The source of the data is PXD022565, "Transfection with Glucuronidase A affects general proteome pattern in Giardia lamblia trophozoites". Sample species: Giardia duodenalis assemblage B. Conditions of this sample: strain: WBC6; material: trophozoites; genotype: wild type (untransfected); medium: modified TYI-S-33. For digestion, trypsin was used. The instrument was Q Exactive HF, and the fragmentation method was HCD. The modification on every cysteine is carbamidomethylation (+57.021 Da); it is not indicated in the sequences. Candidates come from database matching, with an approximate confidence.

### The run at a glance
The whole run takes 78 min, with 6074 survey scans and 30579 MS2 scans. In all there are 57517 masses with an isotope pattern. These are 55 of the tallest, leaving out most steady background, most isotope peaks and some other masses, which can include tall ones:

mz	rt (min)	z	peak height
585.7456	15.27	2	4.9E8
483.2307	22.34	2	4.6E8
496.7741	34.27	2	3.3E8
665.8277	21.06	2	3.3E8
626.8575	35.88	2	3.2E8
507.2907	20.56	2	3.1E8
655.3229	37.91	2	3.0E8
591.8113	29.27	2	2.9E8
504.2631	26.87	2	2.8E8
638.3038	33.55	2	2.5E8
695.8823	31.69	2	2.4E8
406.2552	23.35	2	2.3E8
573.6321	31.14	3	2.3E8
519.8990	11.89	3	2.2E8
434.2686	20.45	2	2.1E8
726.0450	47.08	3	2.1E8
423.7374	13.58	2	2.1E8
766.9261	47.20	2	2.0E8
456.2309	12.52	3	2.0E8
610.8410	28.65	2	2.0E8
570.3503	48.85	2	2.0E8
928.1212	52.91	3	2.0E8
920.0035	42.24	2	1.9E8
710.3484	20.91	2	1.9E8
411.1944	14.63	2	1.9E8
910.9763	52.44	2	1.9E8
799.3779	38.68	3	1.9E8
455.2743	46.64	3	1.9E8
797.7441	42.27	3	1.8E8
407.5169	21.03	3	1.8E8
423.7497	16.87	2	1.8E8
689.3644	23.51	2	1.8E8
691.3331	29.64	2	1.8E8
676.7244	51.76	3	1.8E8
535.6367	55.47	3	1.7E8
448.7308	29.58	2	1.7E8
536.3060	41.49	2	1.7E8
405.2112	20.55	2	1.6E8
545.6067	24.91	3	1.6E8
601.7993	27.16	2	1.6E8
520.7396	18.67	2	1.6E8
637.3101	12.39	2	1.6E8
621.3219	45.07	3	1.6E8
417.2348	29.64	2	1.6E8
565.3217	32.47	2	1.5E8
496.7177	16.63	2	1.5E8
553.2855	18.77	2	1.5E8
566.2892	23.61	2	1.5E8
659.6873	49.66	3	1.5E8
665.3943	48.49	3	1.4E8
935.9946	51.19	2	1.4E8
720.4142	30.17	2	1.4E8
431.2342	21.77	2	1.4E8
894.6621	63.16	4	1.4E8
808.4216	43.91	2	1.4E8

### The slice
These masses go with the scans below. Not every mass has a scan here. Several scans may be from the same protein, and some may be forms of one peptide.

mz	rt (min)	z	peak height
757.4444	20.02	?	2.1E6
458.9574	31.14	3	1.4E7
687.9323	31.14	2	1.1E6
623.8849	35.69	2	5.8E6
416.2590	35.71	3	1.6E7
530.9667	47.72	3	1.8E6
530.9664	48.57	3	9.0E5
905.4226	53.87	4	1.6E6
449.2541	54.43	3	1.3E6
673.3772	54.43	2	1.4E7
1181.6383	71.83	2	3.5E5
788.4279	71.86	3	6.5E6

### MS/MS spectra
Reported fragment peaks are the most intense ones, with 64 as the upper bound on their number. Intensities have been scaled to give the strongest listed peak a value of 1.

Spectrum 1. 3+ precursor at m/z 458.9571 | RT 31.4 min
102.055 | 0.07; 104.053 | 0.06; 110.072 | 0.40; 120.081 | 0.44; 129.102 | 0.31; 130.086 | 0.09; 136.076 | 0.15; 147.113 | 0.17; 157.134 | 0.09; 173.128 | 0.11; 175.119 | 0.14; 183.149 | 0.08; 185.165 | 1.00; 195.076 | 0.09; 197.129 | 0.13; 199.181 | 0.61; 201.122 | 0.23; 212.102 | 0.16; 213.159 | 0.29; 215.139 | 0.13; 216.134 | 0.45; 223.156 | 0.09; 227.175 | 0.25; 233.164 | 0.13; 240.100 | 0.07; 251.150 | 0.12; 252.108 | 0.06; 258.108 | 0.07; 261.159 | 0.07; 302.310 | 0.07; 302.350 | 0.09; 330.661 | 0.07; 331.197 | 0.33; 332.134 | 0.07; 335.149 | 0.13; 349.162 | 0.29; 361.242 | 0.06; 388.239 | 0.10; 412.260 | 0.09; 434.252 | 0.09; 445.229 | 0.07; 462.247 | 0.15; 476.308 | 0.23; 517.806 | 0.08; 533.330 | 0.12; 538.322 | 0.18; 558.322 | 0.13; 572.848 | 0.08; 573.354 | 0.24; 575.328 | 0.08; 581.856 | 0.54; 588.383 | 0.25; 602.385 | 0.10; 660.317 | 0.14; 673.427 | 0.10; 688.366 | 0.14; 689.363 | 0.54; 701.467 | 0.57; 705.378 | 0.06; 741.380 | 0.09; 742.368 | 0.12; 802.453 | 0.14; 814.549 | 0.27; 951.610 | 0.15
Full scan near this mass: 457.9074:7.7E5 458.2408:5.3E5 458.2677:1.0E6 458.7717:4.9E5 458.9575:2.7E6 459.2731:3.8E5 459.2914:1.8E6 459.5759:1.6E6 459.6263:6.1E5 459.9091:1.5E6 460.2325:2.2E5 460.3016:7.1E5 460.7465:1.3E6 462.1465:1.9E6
Peptide matches:
1. IVPNHILTALRK: 0.99
Protein: Histone H2A (QR46_1957, A0A132NVC9)
Fragment assignments: H immonium 110.072, y1-H2O 129.102, y1-NH3 130.086, y1 147.113, a2 185.165, b2 213.159, internal PNH 349.162, y10+++ 388.239, internal PNHI 462.247, y8++ 476.308, y9++ 533.330, y10-H2O++ 572.848, internal PNHIL 575.328, y10++ 581.856, y5 588.383, y6 701.467, y7 814.549, y8 951.610

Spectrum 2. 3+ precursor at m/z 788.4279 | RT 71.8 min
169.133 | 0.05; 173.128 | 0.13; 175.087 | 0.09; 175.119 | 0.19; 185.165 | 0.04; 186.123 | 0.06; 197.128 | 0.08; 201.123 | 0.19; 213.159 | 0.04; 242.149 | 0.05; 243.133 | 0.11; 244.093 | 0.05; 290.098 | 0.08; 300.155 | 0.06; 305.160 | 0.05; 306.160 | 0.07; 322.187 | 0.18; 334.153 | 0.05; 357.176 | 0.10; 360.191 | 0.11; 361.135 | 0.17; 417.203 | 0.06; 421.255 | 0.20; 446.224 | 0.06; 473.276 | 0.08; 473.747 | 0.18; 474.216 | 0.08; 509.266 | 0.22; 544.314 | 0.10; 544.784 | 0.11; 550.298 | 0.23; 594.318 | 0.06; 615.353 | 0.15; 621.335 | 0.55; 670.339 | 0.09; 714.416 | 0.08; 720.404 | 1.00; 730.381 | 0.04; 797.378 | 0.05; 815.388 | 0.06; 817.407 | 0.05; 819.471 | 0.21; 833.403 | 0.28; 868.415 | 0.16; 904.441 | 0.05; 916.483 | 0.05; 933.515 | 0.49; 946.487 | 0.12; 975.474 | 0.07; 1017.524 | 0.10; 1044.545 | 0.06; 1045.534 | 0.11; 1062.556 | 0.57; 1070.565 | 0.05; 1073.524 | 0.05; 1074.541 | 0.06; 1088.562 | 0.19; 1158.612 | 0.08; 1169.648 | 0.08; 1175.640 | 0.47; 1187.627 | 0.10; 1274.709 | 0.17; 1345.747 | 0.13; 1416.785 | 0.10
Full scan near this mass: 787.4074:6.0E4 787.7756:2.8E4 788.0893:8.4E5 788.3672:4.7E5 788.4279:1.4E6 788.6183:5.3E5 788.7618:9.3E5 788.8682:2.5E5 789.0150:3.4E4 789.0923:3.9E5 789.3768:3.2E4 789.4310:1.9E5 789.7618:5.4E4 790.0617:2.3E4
Peptide matches:
1. ISSDAPVYLAAVLENVVAEVFR selected as M+1: 0.99
Protein: Histone H2A (QR46_1957, A0A132NVC9)
Fragment assignments: internal PV-CO 169.133, a2 173.128, y1 175.119, internal VL-CO 185.165, internal PV 197.128, b2 201.123, internal VL 213.159, internal AAV 242.149, internal LE 243.133, internal EN 244.093, internal SSD 290.098, internal VAE 300.155, y2-NH3 305.160, y2 322.187, internal LEN 357.176, internal PVY 360.191, internal SSDA 361.135, y3 421.255, a5 446.224, internal PVYL 473.276, b5 474.216, internal PVYLA 544.314, y4 550.298, internal PVYLAA 615.353, y5 621.335, b7 670.339, y6 720.404, b8-H2O 815.388, y7 819.471, b8 833.403, y8-NH3 916.483, y8 933.515, b9 946.487, b10 1017.524, y9-H2O 1044.545, y9-NH3 1045.534, y9 1062.556, b11 1088.562, y10-NH3 1158.612, y10 1175.640, b12 1187.627, y11 1274.709, y12 1345.747, y13 1416.785

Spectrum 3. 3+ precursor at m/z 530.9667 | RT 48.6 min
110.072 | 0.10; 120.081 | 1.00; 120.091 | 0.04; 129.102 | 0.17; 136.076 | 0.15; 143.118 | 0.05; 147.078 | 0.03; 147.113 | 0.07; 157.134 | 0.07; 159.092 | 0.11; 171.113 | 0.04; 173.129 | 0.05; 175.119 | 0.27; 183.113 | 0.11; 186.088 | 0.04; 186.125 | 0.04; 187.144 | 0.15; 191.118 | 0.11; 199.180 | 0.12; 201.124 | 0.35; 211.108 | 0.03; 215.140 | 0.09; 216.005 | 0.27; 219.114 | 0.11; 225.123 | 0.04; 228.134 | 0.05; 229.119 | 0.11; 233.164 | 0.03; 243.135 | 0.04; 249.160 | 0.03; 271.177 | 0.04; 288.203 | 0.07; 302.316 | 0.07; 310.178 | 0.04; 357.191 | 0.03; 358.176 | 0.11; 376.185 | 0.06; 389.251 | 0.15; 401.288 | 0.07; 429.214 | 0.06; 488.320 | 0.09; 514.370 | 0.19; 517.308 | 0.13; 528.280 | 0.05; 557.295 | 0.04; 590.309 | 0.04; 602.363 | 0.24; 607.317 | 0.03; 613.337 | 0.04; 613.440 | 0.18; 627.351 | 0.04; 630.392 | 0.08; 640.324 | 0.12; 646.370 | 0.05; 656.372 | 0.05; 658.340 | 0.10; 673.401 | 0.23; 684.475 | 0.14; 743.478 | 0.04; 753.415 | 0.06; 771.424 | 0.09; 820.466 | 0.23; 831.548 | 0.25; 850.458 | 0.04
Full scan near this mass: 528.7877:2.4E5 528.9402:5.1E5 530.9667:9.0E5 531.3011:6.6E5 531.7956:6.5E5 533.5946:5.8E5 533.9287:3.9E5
Peptide matches:
1. DKELATIFANVTIR: 0.98
Protein: Histone H2A (QR46_1957, A0A132NVC9)
Fragment assignments: F immonium 120.081, y1 175.119, y3-H2O++ 186.125, y2-NH3 271.177, y2 288.203, y3 389.251, y4 488.320, b5 557.295, y5 602.363, b6-H2O 640.324, y6-NH3 656.372, b6 658.340, y6 673.401, b7-H2O 753.415, b7 771.424, y7 820.466

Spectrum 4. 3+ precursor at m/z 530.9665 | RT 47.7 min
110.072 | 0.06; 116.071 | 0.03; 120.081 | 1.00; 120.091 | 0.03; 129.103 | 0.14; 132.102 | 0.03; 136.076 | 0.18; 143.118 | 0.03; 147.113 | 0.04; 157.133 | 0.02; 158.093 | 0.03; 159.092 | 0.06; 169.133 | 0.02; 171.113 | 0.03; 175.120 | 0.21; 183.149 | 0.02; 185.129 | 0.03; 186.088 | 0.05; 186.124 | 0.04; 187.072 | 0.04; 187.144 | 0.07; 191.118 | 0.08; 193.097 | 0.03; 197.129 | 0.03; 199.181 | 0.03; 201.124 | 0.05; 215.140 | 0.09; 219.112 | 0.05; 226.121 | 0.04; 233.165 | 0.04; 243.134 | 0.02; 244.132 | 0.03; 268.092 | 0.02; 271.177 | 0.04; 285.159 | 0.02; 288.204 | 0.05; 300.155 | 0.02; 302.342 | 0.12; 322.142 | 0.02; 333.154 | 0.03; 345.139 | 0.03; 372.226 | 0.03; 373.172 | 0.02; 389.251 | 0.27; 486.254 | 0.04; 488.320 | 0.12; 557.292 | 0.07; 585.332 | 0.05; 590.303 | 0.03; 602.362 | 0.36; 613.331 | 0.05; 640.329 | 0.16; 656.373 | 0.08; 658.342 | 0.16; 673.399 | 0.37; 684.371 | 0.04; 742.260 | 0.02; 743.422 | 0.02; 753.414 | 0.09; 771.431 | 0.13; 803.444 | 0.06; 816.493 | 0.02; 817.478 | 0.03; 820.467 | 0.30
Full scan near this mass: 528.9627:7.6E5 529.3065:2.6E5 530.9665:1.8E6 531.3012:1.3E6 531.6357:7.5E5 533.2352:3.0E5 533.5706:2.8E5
The same precursor as scan 3. Recurring here: scan 3's b7, y1, y2, y3, y4, y5, y6 and y7.
Peptide matches:
1. DKELATIFANVTIR: 0.98
Protein: Histone H2A (QR46_1957, A0A132NVC9)
Fragment assignments: F immonium 120.081, internal LA-CO 157.133, y1-NH3 158.093, y1 175.120, internal LA 185.129, internal AN 186.088, y3-H2O++ 186.124, internal TI-CO 187.144, internal FA-CO 191.118, internal TI-H2O 197.129, internal VT 201.124, internal TI 215.140, internal FA 219.112, b2-H2O 226.121, internal EL 243.134, b2 244.132, y2-NH3 271.177, y2 288.204, internal FAN 333.154, y3-NH3 372.226, b3 373.172, y3 389.251, b4 486.254, y4 488.320, b5 557.292, y5-NH3 585.332, y5 602.362, b6-H2O 640.329, y6-NH3 656.373, b6 658.342, y6 673.399, b7-H2O 753.414, b7 771.431, y7-NH3 803.444, y7 820.467

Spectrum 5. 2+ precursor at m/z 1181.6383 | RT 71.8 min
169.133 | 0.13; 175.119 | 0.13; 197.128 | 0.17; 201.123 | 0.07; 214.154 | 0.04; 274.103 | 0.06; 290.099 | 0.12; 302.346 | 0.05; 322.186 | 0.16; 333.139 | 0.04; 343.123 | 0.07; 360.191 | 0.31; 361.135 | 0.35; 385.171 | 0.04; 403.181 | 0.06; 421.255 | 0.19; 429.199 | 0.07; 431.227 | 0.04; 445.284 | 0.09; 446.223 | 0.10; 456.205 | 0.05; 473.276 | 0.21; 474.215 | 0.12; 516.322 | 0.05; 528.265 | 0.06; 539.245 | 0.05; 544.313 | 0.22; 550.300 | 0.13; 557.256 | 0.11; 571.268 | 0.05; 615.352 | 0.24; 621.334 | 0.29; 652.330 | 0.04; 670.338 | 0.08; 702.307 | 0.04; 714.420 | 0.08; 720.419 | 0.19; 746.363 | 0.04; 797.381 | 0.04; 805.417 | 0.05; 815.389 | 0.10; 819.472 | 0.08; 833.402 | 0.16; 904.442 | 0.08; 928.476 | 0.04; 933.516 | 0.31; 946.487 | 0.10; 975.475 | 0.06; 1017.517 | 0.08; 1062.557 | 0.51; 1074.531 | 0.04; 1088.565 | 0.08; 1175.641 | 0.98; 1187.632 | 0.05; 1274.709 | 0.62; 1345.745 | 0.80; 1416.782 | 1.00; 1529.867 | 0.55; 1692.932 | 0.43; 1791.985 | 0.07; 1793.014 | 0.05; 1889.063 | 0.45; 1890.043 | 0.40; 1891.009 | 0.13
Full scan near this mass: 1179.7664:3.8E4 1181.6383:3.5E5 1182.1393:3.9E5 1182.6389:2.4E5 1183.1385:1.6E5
Peptide matches:
1. ISSDAPVYLAAVLENVVAEVFR: 0.99
Protein: Histone H2A (QR46_1957, A0A132NVC9)
Fragment assignments: internal PV-CO 169.133, y1 175.119, internal PV 197.128, b2 201.123, internal SDA 274.103, internal SSD 290.099, y2 322.186, internal PVY 360.191, internal SSDA 361.135, b4-H2O 385.171, b4 403.181, y3 421.255, internal APVY 431.227, a5 446.223, b5-H2O 456.205, internal PVYL 473.276, b5 474.215, internal PVYLA 544.313, y4 550.300, b6 571.268, internal PVYLAA 615.352, y5 621.334, b7-H2O 652.330, b7 670.338, b8-H2O 815.389, y7 819.472, b8 833.402, b9-H2O 928.476, y8 933.516, b9 946.487, b10 1017.517, y9 1062.557, b11 1088.565, y10 1175.641, b12 1187.632, y11 1274.709, y12 1345.745, y13 1416.782, y14 1529.867, y15 1692.932, y16 1791.985, y17 1889.063

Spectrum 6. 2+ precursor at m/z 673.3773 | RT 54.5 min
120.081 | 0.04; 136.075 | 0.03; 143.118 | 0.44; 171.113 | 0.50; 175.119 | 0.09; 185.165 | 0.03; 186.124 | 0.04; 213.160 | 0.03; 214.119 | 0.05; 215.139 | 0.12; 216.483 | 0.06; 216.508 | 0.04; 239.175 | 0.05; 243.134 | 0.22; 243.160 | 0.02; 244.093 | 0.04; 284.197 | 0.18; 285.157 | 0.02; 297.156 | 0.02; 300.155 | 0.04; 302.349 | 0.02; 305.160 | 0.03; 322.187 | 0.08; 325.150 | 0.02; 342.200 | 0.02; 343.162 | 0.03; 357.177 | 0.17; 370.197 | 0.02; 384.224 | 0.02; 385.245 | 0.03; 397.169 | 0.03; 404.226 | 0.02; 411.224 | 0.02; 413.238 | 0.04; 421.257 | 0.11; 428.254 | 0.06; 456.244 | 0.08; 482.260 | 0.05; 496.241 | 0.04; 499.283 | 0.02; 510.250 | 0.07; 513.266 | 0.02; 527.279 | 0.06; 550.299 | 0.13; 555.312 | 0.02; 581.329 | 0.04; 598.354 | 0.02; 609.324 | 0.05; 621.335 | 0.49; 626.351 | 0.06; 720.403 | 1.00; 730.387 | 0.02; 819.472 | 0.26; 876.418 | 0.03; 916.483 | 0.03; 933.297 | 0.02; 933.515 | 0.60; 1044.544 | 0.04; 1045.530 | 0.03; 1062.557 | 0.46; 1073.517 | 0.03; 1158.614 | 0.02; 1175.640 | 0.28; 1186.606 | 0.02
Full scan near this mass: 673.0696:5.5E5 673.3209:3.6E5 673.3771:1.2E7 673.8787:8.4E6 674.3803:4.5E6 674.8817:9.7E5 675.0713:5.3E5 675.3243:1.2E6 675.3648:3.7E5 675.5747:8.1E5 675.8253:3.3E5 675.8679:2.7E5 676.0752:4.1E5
Relative to scan 5, this peptide measures about 1016.52 Da lighter. Shared peaks include scan 5's y2, y3, y4, y5, y7, y8, y9 and y10. Moved by the same mass: that scan's b12 to 171.113 (b2 here).
Peptide matches:
1. AVLENVVAEVFR: 0.99
Protein: Histone H2A (QR46_1957, A0A132NVC9)
Fragment assignments: F immonium 120.081, a2 143.118, b2 171.113, y1 175.119, internal VL-CO 185.165, internal NV-CO 186.124, internal VL 213.160, internal NV 214.119, internal LE-CO 215.139, internal LE 243.134, internal EN 244.093, b3 284.197, internal VAE 300.155, y2-NH3 305.160, y2 322.187, internal ENV-H2O 325.150, internal VLE 342.200, internal ENV 343.162, internal LEN 357.177, internal NVVA 384.224, a4 385.245, y3-NH3 404.226, b4 413.238, y3 421.257, internal VLEN 456.244, b5 527.279, y4 550.299, a6 598.354, b6-NH3 609.324, y5 621.335, b6 626.351, y6 720.403, y7 819.472, y8-NH3 916.483, y8 933.515, y9-H2O 1044.544, y9-NH3 1045.530, y9 1062.557, y10-NH3 1158.614, y10 1175.640

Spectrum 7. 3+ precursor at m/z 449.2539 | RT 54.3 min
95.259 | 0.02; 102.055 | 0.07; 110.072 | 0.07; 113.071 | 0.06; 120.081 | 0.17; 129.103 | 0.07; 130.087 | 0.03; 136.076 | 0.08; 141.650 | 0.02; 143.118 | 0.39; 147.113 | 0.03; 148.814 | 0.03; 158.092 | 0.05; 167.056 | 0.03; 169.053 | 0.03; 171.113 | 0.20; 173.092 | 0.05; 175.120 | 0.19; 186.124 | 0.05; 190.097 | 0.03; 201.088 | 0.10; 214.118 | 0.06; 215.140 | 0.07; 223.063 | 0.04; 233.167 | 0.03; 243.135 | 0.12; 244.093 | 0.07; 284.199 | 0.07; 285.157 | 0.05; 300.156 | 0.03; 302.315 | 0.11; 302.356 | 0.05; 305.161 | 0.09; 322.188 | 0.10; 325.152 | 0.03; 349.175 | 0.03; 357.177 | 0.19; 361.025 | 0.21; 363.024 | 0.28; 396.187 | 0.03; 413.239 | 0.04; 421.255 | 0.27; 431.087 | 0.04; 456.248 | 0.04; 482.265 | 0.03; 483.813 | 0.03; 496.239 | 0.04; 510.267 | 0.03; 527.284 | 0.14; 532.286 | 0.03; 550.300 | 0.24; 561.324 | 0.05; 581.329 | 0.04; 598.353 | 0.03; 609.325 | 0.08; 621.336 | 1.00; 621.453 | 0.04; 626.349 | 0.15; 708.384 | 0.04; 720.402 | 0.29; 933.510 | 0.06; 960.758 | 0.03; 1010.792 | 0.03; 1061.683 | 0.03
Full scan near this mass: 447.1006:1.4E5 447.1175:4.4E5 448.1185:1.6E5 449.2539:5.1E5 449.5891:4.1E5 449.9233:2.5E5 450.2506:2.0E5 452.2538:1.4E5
The same neutral mass as scan 6, at another charge and at about the same time. Shared peaks include that scan's b6, y1, y2, y3, y4, y5, y6 and y8.
Peptide matches:
1. AVLENVVAEVFR: 0.99
Protein: Histone H2A (QR46_1957, A0A132NVC9)
Fragment assignments: E immonium 102.055, F immonium 120.081, a2 143.118, y1-NH3 158.092, b2 171.113, internal AE-CO 173.092, y1 175.120, internal NV-CO 186.124, internal AE 201.088, internal NV 214.118, internal LE-CO 215.140, internal LE 243.135, internal EN 244.093, b3 284.199, internal VAE 300.156, y2-NH3 305.161, y2 322.188, internal LEN 357.177, b4 413.239, y3 421.255, internal VLEN 456.248, b5 527.284, y4-H2O 532.286, y4 550.300, a6 598.353, b6-NH3 609.325, y5 621.336, b6 626.349, b7-NH3 708.384, y6 720.402, y8 933.510

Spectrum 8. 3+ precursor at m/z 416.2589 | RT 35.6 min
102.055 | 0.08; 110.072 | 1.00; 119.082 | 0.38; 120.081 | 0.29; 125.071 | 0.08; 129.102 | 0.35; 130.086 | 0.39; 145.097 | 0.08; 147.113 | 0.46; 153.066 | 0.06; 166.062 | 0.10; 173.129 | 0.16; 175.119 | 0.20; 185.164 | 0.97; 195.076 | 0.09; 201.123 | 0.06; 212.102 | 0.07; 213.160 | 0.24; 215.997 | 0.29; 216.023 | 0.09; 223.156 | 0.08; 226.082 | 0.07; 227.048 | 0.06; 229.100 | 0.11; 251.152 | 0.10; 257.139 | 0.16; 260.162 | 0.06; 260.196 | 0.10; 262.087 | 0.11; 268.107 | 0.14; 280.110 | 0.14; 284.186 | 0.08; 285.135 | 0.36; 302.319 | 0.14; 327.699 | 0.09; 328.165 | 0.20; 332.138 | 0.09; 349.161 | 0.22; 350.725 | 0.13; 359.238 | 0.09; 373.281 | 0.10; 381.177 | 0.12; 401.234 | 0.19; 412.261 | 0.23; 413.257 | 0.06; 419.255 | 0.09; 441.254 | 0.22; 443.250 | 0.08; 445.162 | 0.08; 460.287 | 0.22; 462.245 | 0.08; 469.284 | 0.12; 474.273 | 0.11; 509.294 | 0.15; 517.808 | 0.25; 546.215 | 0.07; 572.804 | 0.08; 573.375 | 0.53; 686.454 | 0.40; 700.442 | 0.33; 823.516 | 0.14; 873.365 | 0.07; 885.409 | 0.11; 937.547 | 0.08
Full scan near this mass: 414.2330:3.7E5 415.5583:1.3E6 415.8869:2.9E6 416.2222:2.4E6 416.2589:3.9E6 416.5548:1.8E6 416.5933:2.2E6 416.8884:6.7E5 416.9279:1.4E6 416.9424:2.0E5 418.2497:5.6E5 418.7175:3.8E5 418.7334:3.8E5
Relative to scan 1, this peptide measures about 128.09 Da lighter. Recurring here: scan 1's b2. Shifted by that mass, divided by the ion's charge: scan 1's y5 to 460.287 (y4 here), y6 to 573.375 (y5 here), y7 to 686.454 (y6 here), y8 to 823.516 (y7 here), y8++ to 412.261 (y7++ here).
Peptide matches:
1. IVPNHILTALR: 0.99
Protein: Histone H2A (QR46_1957, A0A132NVC9)
Fragment assignments: H immonium 110.072, y1 175.119, a2 185.164, b2 213.160, internal PNH 349.161, y3 359.238, y7++ 412.261, y4 460.287, internal PNHI 462.245, y8++ 469.284, y9-NH3++ 509.294, y9++ 517.808, y5 573.375, y6 686.454, y7 823.516, y8 937.547

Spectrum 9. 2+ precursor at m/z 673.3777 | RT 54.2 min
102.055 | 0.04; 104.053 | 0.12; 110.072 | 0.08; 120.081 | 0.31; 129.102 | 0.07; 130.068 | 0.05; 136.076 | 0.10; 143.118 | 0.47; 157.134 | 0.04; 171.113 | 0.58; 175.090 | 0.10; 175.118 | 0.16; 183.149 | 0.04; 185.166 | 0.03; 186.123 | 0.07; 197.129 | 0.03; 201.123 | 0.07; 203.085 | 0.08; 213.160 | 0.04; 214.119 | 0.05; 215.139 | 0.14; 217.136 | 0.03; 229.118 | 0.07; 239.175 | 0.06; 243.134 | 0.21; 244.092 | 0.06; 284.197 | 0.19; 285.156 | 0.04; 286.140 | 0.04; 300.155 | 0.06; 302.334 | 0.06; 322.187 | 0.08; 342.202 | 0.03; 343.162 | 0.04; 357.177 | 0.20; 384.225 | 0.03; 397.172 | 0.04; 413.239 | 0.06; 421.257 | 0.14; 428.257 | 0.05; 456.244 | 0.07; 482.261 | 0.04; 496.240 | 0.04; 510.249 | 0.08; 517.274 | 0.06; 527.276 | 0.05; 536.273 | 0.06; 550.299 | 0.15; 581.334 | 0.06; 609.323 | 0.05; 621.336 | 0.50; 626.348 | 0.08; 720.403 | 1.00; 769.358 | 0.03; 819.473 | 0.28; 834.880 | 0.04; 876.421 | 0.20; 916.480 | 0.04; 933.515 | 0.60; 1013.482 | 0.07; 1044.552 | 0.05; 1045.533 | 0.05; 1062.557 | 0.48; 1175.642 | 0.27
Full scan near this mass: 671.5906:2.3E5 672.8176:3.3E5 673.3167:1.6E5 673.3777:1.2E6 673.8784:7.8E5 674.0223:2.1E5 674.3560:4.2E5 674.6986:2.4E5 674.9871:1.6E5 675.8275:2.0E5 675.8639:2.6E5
Same precursor as scan 6 and at about the same time. The peaks in common include scan 6's y3, y4, y5, y6, y7, y8, y9 and y10.
Peptide matches:
1. AVLENVVAEVFR: 0.99
Protein: Histone H2A (QR46_1957, A0A132NVC9)
Fragment assignments: E immonium 102.055, F immonium 120.081, a2 143.118, b2 171.113, y1 175.118, internal VL-CO 185.166, internal NV-CO 186.123, internal EV-CO 201.123, internal VL 213.160, internal NV 214.119, internal LE-CO 215.139, internal EV 229.118, internal LE 243.134, internal EN 244.092, b3 284.197, internal VAE 300.155, y2 322.187, internal VLE 342.202, internal ENV 343.162, internal LEN 357.177, internal NVVA 384.225, b4 413.239, y3 421.257, internal VLEN 456.244, b5 527.276, y4 550.299, b6-NH3 609.323, y5 621.336, b6 626.348, y6 720.403, y7 819.473, y8-NH3 916.480, y8 933.515, y9-H2O 1044.552, y9-NH3 1045.533, y9 1062.557, y10 1175.642

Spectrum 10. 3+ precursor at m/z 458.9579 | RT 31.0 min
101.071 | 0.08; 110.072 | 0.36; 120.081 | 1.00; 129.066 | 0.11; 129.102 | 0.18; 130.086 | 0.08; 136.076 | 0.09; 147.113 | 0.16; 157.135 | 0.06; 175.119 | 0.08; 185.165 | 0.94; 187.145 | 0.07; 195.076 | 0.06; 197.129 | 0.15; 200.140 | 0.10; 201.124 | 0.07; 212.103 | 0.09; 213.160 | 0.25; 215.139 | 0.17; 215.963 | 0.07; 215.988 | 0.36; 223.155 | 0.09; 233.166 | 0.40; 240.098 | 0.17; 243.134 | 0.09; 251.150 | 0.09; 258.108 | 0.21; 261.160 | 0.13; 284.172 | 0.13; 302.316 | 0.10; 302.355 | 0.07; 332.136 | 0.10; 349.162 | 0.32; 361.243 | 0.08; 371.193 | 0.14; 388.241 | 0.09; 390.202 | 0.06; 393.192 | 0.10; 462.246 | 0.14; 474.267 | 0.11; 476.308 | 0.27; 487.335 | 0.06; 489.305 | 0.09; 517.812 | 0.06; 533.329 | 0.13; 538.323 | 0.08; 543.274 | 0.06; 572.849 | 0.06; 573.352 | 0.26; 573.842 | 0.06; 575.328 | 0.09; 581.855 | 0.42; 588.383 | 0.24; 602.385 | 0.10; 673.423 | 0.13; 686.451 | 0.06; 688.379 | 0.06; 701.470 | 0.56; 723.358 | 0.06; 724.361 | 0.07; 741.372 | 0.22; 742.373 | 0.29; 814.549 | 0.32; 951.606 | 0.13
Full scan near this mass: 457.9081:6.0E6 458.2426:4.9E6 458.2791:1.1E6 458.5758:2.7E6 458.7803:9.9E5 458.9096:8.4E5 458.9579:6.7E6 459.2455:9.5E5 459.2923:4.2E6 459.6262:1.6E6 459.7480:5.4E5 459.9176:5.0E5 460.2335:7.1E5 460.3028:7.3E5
The same precursor as scan 1 and at about the same time. Recurring here: that scan's y5, y6, y7, y8, y8++, y9++, y10++ and y10+++.
Peptide matches:
1. IVPNHILTALRK: 0.99
Protein: Histone H2A (QR46_1957, A0A132NVC9)
Fragment assignments: H immonium 110.072, y1-H2O 129.102, y1-NH3 130.086, y1 147.113, a2 185.165, y3-NH3++ 200.140, b2 213.160, internal PNH 349.162, y10+++ 388.241, internal PNHI 462.246, y8++ 476.308, y4 487.335, y9++ 533.329, y10-H2O++ 572.849, internal PNHIL 575.328, y10++ 581.855, y5 588.383, y6 701.470, y7 814.549, y8 951.606
Probably co-isolated: ELALQTLK, 2+, precursor 458.28. Ions: b2 243.134, y3 361.243, y4 489.305, y5 602.385, y6 673.423

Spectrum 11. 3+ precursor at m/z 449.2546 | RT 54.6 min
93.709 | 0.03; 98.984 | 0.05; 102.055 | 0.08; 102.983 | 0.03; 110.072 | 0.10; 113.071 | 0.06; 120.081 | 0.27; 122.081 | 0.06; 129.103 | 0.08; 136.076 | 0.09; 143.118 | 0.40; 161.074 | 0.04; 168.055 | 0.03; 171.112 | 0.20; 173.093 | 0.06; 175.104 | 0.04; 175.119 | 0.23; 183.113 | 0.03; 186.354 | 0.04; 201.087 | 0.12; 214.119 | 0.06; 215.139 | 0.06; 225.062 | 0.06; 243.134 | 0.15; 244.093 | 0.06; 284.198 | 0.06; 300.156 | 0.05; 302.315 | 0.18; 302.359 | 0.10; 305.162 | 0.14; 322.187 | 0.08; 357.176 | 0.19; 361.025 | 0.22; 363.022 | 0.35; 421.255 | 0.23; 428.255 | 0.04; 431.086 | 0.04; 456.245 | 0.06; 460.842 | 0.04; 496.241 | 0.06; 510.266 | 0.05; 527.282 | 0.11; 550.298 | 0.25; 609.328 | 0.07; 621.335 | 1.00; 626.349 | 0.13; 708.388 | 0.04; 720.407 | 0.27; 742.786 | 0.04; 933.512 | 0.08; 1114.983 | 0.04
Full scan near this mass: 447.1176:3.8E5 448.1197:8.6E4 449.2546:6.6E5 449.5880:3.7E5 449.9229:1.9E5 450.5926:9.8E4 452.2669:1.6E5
Same neutral mass as scan 9, in a different charge state and at about the same time. Recurring here: that scan's b6, y1, y2, y3, y4, y5, y6 and y8.
Peptide matches:
1. AVLENVVAEVFR: 0.99
Protein: Histone H2A (QR46_1957, A0A132NVC9)
Fragment assignments: E immonium 102.055, F immonium 120.081, a2 143.118, b2 171.112, internal AE-CO 173.093, y1 175.119, internal AE 201.087, internal NV 214.119, internal LE-CO 215.139, internal LE 243.134, internal EN 244.093, b3 284.198, internal VAE 300.156, y2-NH3 305.162, y2 322.187, internal LEN 357.176, y3 421.255, internal VLEN 456.245, b5 527.282, y4 550.298, b6-NH3 609.328, y5 621.335, b6 626.349, b7-NH3 708.388, y6 720.407, y8 933.512

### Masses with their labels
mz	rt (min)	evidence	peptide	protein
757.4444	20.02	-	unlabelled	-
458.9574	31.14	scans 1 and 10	IVPNHILTALRK	Histone H2A (A0A132NVC9)
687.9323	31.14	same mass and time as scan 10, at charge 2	IVPNHILTALRK	Histone H2A (A0A132NVC9)
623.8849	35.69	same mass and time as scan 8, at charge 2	IVPNHILTALR	Histone H2A (A0A132NVC9)
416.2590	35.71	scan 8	IVPNHILTALR	Histone H2A (A0A132NVC9)
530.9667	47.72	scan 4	DKELATIFANVTIR	Histone H2A (A0A132NVC9)
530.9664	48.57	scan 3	DKELATIFANVTIR	Histone H2A (A0A132NVC9)
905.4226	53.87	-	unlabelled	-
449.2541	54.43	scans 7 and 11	AVLENVVAEVFR	Histone H2A (A0A132NVC9)
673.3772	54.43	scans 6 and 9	AVLENVVAEVFR	Histone H2A (A0A132NVC9)
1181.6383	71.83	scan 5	ISSDAPVYLAAVLENVVAEVFR	Histone H2A (A0A132NVC9)
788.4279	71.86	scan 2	ISSDAPVYLAAVLENVVAEVFR selected as M+1	Histone H2A (A0A132NVC9)

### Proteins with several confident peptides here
- Scans 1, 2, 3, 4, 5, 6, 7, 8, 9, 10 and 11: 5 peptides of Histone H2A (QR46_1957, A0A132NVC9). These scans cover residues 41-62 and 76-101 of its 124 residues.